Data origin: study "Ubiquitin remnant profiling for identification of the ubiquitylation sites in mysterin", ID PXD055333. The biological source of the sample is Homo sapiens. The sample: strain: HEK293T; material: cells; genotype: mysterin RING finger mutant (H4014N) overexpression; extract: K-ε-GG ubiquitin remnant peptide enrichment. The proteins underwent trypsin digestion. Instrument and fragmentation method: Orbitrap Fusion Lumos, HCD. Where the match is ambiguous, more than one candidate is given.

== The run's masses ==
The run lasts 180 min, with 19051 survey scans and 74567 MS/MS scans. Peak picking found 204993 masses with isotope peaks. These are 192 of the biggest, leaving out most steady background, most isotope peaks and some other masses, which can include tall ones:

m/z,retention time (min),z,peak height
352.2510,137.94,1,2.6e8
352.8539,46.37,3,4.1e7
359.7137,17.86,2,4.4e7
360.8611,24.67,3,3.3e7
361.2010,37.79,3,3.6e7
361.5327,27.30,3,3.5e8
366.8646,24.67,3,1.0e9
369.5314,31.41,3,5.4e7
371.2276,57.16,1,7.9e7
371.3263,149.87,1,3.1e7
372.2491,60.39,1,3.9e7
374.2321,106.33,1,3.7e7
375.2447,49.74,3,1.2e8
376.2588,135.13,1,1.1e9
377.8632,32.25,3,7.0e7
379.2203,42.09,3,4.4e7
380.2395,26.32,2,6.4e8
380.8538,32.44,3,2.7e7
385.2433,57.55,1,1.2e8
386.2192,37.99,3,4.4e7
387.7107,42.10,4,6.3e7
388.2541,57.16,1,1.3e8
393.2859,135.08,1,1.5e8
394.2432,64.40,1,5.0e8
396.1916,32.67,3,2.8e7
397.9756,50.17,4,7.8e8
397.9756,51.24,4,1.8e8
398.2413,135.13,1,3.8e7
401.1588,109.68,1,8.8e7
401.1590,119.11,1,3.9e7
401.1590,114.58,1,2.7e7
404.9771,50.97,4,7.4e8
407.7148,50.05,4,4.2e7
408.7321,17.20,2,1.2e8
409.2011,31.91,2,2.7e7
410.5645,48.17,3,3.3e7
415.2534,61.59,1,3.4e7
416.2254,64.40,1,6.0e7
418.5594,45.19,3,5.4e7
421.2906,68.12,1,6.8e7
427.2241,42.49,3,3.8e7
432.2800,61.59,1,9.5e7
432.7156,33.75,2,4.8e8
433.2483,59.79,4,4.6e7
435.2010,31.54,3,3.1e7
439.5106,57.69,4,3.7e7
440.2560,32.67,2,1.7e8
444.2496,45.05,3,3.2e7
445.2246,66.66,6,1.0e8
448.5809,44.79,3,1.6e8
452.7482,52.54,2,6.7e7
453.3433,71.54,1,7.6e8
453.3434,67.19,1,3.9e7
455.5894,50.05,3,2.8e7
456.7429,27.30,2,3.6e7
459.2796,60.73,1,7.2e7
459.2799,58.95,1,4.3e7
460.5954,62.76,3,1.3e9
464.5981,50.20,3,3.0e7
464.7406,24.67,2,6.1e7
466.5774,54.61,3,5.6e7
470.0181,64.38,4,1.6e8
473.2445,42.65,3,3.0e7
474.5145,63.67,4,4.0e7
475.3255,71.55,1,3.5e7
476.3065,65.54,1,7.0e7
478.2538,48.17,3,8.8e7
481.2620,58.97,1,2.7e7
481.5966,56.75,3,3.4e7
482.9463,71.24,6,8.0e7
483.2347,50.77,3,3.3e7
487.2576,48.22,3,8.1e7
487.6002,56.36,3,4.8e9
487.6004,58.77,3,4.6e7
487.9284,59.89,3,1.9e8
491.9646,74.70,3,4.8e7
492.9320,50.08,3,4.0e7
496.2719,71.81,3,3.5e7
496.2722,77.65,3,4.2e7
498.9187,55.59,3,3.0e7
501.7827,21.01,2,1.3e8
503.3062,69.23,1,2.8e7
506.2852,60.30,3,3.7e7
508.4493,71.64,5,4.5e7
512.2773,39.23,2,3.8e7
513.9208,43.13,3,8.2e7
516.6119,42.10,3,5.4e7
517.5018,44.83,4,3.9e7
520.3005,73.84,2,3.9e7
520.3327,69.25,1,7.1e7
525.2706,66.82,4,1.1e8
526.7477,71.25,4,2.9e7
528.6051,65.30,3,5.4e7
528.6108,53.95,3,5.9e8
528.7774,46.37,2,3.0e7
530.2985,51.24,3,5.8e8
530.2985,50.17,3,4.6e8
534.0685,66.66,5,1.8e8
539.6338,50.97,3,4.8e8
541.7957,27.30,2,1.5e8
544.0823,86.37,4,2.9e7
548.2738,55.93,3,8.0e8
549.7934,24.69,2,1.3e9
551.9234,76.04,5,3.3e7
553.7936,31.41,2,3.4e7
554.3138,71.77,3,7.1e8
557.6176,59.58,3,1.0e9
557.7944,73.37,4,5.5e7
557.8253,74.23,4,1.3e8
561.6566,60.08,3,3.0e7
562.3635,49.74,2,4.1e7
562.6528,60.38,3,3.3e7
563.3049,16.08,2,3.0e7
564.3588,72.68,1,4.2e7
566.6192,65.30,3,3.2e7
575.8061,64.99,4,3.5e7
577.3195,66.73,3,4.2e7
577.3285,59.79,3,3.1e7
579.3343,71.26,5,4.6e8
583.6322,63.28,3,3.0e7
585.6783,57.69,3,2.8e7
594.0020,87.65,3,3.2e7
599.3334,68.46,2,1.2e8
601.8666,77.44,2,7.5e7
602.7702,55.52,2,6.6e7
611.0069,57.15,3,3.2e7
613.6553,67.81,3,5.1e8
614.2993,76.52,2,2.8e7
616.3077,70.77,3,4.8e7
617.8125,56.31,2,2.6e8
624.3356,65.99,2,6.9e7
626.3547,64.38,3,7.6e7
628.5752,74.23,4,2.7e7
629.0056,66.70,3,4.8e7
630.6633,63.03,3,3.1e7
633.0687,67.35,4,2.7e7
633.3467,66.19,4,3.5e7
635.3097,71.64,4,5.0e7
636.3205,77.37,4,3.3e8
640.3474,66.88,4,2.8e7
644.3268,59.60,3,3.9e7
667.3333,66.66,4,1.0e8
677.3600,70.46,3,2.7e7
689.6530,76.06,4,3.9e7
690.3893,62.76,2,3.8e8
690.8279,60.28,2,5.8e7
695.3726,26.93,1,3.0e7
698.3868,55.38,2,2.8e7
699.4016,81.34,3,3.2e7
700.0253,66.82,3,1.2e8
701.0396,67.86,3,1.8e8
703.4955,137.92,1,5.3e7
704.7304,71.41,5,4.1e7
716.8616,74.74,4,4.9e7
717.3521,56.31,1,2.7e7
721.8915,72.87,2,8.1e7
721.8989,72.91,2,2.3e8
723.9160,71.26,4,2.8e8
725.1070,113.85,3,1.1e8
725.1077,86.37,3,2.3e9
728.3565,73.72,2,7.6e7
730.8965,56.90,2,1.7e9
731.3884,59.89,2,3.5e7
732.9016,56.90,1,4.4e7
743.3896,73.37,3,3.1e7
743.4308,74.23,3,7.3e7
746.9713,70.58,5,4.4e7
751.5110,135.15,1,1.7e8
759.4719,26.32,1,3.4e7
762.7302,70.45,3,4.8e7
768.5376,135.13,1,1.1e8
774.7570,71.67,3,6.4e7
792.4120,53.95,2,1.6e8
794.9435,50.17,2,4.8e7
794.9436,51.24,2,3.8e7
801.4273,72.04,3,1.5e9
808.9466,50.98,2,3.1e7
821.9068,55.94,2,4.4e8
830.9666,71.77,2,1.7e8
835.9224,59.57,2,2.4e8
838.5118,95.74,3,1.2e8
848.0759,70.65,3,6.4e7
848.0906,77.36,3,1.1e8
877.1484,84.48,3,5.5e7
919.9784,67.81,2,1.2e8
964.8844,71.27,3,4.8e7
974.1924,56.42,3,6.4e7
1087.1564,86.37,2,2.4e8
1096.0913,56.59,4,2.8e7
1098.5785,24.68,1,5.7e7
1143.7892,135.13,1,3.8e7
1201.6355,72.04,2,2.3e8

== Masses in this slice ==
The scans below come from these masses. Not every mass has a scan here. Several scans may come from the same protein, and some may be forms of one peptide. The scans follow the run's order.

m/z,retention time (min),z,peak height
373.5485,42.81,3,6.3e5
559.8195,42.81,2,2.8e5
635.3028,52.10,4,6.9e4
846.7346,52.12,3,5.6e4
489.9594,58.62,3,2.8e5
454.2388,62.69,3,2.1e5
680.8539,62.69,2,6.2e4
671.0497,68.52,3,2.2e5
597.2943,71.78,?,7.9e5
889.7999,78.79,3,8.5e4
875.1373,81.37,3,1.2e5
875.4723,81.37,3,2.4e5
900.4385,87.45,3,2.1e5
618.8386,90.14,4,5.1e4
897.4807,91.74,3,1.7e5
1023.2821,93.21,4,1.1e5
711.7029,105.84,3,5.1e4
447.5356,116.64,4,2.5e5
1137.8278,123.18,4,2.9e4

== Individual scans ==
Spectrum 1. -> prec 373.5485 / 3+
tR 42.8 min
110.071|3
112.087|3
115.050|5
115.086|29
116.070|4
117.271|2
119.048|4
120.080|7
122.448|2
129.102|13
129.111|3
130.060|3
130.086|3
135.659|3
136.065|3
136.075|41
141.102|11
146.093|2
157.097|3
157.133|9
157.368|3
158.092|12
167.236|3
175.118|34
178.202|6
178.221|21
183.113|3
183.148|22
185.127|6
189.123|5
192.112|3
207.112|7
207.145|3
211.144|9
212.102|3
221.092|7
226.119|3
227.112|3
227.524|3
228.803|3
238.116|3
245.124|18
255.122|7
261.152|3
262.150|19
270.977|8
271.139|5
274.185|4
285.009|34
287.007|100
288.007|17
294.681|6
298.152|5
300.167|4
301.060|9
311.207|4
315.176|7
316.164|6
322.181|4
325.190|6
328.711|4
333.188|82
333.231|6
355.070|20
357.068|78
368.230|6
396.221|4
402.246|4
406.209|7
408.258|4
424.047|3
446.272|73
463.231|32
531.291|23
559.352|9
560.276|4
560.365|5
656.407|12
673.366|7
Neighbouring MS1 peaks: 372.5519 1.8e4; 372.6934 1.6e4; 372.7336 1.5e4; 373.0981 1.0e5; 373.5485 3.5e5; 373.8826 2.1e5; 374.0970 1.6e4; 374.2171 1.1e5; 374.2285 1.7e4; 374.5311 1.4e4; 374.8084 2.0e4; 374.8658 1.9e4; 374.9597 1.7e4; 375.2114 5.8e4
Peak annotations: 175.118 [y1], 262.150 [y2], 333.188 [y3], 446.272 [y4], 559.352 [y5], 656.407 [y6], 328.711 [y6(2+)], 221.092 [b2], 463.231 [b3], 560.276 [b4], 673.366 [b5], 158.092 [y1-NH3], 245.124 [y2-NH3], 315.176 [y3-H2O], 316.164 [y3-NH3], 112.087 [R-NH3 immonium], 136.075 [Y immonium]
Assignment: YGK(gg)PILASR
Probability correct: 0.99
Also possible: none close
Protein: TATA-binding protein-associated factor 172 (BTAF1, O14981)

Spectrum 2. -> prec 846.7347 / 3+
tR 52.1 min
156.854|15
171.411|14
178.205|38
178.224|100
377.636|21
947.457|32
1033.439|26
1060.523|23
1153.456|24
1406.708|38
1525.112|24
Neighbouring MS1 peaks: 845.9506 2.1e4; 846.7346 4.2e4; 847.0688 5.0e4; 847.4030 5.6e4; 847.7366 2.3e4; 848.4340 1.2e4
Peak annotations: 947.457 [y8], 1406.708 [y13], 1033.439 [b8]
Assignment: AK(gg)C(cam)DVDETVSSATLSEETEKPK
Probability correct: 0.60
Also possible: none close
Protein: TATA-binding protein-associated factor 172 (BTAF1, O14981), if the peptide is right

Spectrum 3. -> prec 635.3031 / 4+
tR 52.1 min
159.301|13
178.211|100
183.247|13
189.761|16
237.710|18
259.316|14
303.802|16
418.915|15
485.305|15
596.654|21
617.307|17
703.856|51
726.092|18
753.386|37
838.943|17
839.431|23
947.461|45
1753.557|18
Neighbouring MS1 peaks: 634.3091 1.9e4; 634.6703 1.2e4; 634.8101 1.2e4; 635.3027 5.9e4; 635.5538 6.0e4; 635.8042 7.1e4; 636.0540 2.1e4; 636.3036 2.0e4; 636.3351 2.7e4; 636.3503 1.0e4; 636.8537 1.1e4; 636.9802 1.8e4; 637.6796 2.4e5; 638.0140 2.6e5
Peak annotations: 947.461 [y8], 703.856 [y13(2+)], 753.386 [y14(2+)]
Assignment: AK(gg)C(cam)DVDETVSSATLSEETEKPK
Probability correct: 0.60
Also possible: none close
Protein: TATA-binding protein-associated factor 172 (BTAF1, O14981), if the peptide is right

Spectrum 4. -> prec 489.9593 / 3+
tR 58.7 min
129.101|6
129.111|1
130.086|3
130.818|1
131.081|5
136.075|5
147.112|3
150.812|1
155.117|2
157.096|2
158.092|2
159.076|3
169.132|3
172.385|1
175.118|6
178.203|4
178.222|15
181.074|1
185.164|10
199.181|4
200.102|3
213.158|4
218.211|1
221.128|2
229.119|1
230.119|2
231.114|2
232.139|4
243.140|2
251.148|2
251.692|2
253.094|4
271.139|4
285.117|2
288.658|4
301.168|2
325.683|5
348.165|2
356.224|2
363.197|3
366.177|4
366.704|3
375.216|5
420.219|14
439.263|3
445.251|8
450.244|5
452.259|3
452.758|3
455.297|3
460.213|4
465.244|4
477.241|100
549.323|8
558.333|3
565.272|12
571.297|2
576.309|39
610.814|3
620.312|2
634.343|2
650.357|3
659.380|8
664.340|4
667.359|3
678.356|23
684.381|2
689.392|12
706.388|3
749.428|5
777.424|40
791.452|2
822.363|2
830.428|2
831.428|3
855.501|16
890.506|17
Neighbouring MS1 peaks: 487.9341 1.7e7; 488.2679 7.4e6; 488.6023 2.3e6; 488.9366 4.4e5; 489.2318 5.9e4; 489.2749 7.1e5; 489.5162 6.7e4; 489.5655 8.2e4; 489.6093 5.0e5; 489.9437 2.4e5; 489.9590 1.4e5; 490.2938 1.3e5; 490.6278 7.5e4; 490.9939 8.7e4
Peak annotations: 175.118 [y1], 232.139 [y2], 445.251 [y4], 558.333 [y5], 659.380 [y6], 855.501 [y8], 549.323 [y9(2+)], 159.076 [b2], 158.092 [y1-NH3], 131.081 [a2]
Assignment: SALVK(gg)PVTINVGR
Probability correct: 0.90
Also possible: none close
Protein: Probable ATP-dependent RNA helicase DDX41 (DDX41, Q9UJV9)

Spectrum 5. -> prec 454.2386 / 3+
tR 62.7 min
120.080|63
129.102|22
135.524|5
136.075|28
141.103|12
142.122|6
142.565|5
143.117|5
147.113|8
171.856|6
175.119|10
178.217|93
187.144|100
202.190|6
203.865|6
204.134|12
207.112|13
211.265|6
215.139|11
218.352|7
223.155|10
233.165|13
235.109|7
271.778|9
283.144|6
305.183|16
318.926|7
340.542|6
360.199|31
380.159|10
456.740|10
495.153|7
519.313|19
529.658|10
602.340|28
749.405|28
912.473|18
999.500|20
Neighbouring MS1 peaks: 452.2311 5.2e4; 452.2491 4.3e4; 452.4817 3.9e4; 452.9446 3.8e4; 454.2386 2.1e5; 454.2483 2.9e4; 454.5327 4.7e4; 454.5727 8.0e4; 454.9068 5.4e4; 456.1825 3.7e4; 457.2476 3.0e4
Peak annotations: 175.119 [y1], 360.199 [y3], 602.340 [y4], 749.405 [y5], 912.473 [y6], 456.740 [y6(2+)], 999.500 [y7], 215.139 [b2], 187.144 [a2], 207.112 [int(FS-CO)], 235.109 [int(FS)], 120.080 [F immonium], 136.075 [Y immonium]
Assignment: TIFSYFK(gg)GQR
Probability correct: 0.99
Also possible: none close
Protein: Probable ATP-dependent RNA helicase DDX41 (DDX41, Q9UJV9)

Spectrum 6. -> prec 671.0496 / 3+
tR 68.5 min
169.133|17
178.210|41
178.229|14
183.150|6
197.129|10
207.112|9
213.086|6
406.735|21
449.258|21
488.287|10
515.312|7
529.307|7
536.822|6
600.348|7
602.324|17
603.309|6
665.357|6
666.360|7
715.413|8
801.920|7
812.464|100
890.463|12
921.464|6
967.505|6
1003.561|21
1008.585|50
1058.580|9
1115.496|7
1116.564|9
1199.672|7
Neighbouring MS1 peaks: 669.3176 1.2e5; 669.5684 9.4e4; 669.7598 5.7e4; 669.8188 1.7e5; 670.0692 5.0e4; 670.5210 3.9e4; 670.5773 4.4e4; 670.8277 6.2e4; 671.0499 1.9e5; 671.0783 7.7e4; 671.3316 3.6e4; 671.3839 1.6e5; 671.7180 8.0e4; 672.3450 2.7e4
Peak annotations: 488.287 [y4], 602.324 [y5], 715.413 [y6], 812.464 [y7], 406.735 [y7(2+)], 1008.585 [y9], 890.463 [b6], 1003.561 [b7], 1199.672 [b9], 600.348 [b9(2+)], 169.133 [int(PV-CO)], 197.129 [int(PV)]
Assignment: KLENYK(gg)IPVPINAELR
Probability correct: 0.50
Also possible: K(gg)LENYKIPVPINAELR (0.40)
These differ only in where the modification sits.
Protein: TATA-binding protein-associated factor 172 (BTAF1, O14981)

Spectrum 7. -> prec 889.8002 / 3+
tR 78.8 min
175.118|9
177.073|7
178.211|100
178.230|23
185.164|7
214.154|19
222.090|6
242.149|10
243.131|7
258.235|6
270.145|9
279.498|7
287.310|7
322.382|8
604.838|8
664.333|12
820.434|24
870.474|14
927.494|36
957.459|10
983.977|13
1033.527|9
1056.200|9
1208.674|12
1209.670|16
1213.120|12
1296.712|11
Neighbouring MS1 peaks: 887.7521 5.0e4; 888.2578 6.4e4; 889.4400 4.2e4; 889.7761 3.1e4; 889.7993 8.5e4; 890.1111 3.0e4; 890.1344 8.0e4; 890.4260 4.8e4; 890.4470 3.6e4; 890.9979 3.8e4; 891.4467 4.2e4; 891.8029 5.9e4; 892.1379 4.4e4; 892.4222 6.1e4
Peak annotations: 175.118 [y1], 870.474 [y6], 927.494 [y7], 1208.674 [y10], 604.838 [y10(2+)], 957.459 [y16(2+)], 1213.120 [y21(2+)], 242.149 [b2], 214.154 [a2], 1209.670 [y10+i]
Assignment: QLPLTSIC(cam)LETDSPALGPEK(gg)QVR as its M+1 isotope
Probability correct: 0.90
Also possible: none close
Protein: Deoxyribonuclease TATDN3 (TATDN3, Q17R31)

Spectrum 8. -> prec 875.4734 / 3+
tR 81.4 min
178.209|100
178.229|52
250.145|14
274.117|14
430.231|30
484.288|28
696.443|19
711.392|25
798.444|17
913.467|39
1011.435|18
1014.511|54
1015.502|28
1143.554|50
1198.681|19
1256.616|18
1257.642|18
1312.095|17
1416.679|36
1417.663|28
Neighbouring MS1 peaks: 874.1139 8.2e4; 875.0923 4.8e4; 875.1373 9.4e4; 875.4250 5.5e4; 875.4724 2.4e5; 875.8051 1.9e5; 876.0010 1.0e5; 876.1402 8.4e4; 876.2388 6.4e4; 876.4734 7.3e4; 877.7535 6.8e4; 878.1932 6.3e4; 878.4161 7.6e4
Peak annotations: 430.231 [y4], 798.444 [y8], 913.467 [y9], 1014.511 [y10], 1143.554 [y11], 1416.679 [y13], 696.443 [b5], 484.288 [int(K(gg)QL)]
Assignment: LVK(gg)QLPLTSIC(cam)LETDSPALGPEK as its M+1 isotope
Probability correct: 0.90
Also possible: none close
Protein: Deoxyribonuclease TATDN3 (TATDN3, Q17R31)

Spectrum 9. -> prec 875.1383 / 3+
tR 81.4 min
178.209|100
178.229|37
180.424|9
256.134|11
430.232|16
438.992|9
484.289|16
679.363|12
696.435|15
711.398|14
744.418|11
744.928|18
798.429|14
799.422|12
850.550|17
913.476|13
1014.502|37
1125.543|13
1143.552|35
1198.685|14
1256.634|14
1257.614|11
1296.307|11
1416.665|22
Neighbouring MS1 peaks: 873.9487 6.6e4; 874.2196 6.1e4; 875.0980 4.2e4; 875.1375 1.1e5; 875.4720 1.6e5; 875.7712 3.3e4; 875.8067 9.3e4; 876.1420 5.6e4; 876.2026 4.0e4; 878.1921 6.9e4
Peak annotations: 430.232 [y4], 711.398 [y7], 798.429 [y8], 913.476 [y9], 1014.502 [y10], 1143.552 [y11], 1256.634 [y12], 1416.665 [y13], 696.435 [b5], 1125.543 [y11-H2O], 484.289 [int(K(gg)QL)]
Assignment: LVK(gg)QLPLTSIC(cam)LETDSPALGPEK
Probability correct: 0.90
Also possible: none close
Protein: Deoxyribonuclease TATDN3 (TATDN3, Q17R31)

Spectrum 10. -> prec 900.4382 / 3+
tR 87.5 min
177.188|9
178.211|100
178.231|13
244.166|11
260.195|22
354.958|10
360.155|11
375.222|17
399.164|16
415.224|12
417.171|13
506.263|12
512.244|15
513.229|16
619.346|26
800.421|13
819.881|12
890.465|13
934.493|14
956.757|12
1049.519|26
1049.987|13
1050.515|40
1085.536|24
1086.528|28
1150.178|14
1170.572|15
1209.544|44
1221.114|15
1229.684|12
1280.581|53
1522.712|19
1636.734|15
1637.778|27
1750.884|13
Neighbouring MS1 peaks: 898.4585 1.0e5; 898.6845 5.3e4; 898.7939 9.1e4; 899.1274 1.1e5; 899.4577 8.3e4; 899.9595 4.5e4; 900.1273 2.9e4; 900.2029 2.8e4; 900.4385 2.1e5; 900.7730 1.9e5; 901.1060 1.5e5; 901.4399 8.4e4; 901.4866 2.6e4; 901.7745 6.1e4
Peak annotations: 260.195 [y2], 375.222 [y3], 506.263 [y4], 619.346 [y5], 934.493 [y8], 1049.519 [y9], 1209.544 [y10], 1280.581 [y11], 1522.712 [y12], 1085.536 [y18(2+)], 1170.572 [y20(2+)], 1221.114 [y21(2+)], 360.155 [b4], 417.171 [b5], 399.164 [b5-H2O], 512.244 [b6-H2O], 513.229 [b6-NH3]
Assignment: SGNTGIATTFINK(gg)AC(cam)DESVLMDLK
Probability correct: 0.99
Also possible: none close
Protein: Probable ATP-dependent RNA helicase DDX41 (DDX41, Q9UJV9)

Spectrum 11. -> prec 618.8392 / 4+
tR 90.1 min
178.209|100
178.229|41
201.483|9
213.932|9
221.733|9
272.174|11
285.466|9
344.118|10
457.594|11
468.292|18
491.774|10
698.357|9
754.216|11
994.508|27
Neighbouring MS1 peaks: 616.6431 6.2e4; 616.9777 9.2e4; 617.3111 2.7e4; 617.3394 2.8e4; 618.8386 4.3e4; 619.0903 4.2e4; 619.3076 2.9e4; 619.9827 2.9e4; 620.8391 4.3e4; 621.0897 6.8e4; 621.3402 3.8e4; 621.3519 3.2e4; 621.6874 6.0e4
Peak annotations: 272.174 [y2], 468.292 [y4], 994.508 [y8]
Assignment: IAAGQAVEAIVK(gg)NVPEWNPVPR
Probability correct: 0.60
Also possible: none close
Protein: TATA-binding protein-associated factor 172 (BTAF1, O14981), if the peptide is right

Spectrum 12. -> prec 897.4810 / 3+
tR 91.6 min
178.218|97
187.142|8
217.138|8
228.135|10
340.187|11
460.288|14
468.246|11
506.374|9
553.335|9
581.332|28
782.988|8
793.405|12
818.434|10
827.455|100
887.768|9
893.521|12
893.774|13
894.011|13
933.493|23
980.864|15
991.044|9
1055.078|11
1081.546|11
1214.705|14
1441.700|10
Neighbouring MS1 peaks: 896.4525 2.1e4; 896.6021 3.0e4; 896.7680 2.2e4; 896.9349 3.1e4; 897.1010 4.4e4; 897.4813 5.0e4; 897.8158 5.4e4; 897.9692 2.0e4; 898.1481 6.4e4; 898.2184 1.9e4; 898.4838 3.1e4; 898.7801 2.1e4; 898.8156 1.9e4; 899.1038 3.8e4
Peak annotations: 460.288 [y3], 1214.705 [y10], 827.455 [y14(2+)], 933.493 [y16(2+)], 818.434 [y14-H2O(2+)], 217.138 [a2], 340.187 [int(PLE)], 468.246 [int(PLEAG)], 581.332 [int(PLEAGI)]
Assignment: LMPLEAGIPDPPNMSAELIQLK(gg)AK
Probability correct: 0.40
Also possible: LMPLEAGIPDPPNMSAELIQLKAK(gg) (0.20)
These differ only in where the modification sits.
Protein: TATA-binding protein-associated factor 172 (BTAF1, O14981), if the peptide is right

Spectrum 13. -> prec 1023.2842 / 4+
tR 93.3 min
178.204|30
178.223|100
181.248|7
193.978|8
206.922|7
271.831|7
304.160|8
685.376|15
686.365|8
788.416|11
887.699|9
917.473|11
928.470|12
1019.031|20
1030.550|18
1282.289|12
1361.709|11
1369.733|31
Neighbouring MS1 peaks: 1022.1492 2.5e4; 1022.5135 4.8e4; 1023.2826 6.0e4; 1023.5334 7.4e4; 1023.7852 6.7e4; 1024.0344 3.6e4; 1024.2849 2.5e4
Peak annotations: nothing assigned
Assignment: unidentified

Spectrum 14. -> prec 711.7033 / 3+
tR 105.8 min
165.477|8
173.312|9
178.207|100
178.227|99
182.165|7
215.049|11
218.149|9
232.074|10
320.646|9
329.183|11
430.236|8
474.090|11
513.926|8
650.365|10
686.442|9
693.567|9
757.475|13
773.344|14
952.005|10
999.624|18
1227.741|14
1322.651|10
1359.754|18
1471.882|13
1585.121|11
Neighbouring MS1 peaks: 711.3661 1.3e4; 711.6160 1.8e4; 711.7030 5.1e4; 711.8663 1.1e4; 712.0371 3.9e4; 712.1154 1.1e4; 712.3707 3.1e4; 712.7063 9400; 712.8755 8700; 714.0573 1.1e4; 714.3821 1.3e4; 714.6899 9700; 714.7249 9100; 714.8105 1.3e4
Peak annotations: 218.149 [y2], 686.442 [y6], 757.475 [y7], 999.624 [y8], 1227.741 [y10], 1471.882 [y12], 232.074 [b2], 329.183 [y3-H2O]
Assignment: AC(cam)DESVLMDLK(gg)ALLLEAK
Probability correct: 0.90
Also possible: none close
Protein: Probable ATP-dependent RNA helicase DDX41 (DDX41, Q9UJV9)

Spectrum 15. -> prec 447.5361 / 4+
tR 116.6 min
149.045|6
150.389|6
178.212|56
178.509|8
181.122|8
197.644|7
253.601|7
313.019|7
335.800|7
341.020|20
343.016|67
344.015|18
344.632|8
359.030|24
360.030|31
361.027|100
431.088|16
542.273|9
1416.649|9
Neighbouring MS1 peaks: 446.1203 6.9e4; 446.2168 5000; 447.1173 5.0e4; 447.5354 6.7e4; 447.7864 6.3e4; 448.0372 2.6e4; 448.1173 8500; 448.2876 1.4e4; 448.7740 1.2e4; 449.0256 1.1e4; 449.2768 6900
Peak annotations: nothing assigned
Assignment: none found

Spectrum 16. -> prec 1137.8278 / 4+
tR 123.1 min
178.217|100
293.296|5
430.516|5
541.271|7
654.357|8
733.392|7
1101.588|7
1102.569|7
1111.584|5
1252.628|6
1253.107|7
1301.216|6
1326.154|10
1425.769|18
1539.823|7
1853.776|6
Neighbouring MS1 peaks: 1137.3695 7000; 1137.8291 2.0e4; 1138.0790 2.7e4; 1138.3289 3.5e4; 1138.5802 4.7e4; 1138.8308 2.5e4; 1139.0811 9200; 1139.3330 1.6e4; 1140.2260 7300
Peak annotations: 1101.588 [y8], 1425.769 [y11], 1539.823 [y12], 1252.628 [y21(2+)], 1326.154 [y22(2+)], 541.271 [b5], 654.357 [b6], 1111.584 [b10]
Assignment: VNNNVLTIDQASDLVTTVFNEATSSFDLNPQVLQQLDSK(gg)R
Probability correct: 0.60
Also possible: none close
Protein: TATA-binding protein-associated factor 172 (BTAF1, O14981), if the peptide is right

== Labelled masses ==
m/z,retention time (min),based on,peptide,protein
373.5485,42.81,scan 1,YGK(gg)PILASR,BTAF1
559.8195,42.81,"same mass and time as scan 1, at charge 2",YGK(gg)PILASR,BTAF1
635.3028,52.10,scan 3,AK(gg)C(cam)DVDETVSSATLSEETEKPK (uncertain),"BTAF1, if the peptide is right"
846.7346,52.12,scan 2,AK(gg)C(cam)DVDETVSSATLSEETEKPK (uncertain),"BTAF1, if the peptide is right"
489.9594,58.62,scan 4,SALVK(gg)PVTINVGR,DDX41
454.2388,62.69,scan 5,TIFSYFK(gg)GQR,DDX41
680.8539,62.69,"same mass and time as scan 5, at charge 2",TIFSYFK(gg)GQR,DDX41
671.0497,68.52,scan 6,KLENYK(gg)IPVPINAELR (site uncertain),BTAF1
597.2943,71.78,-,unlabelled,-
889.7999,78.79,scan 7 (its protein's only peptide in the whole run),QLPLTSIC(cam)LETDSPALGPEK(gg)QVR as its M+1 isotope,TATDN3 (rests on one peptide)
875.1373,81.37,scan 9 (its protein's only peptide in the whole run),LVK(gg)QLPLTSIC(cam)LETDSPALGPEK,TATDN3 (rests on one peptide)
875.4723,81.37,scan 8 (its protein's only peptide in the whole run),LVK(gg)QLPLTSIC(cam)LETDSPALGPEK as its M+1 isotope,TATDN3 (rests on one peptide)
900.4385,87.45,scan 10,SGNTGIATTFINK(gg)AC(cam)DESVLMDLK,DDX41
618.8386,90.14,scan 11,IAAGQAVEAIVK(gg)NVPEWNPVPR (uncertain),"BTAF1, if the peptide is right"
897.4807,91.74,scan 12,LMPLEAGIPDPPNMSAELIQLK(gg)AK (only a guess),"BTAF1, if the peptide is right"
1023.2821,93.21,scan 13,unlabelled,-
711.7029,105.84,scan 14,AC(cam)DESVLMDLK(gg)ALLLEAK,DDX41
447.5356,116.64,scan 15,unlabelled,-
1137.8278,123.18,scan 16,VNNNVLTIDQASDLVTTVFNEATSSFDLNPQVLQQLDSK(gg)R (uncertain),"BTAF1, if the peptide is right"

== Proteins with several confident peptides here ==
- Scans 1 and 6: 2 peptides of TATA-binding protein-associated factor 172 (BTAF1, O14981). These scans cover residues 1252-1267 and 1465-1473 of its 1849 residues. Scans 2, 3, 11, 12 and 16 may belong here too.
- Scans 4, 5, 10 and 14: 4 peptides of Probable ATP-dependent RNA helicase DDX41 (DDX41, Q9UJV9). These scans cover residues 360-369, 388-400 and 526-556 of its 622 residues.
- Scans 7, 8 and 9: 2 peptides of Deoxyribonuclease TATDN3 (TATDN3, Q17R31). These scans cover residues 204-229 of its 274 residues.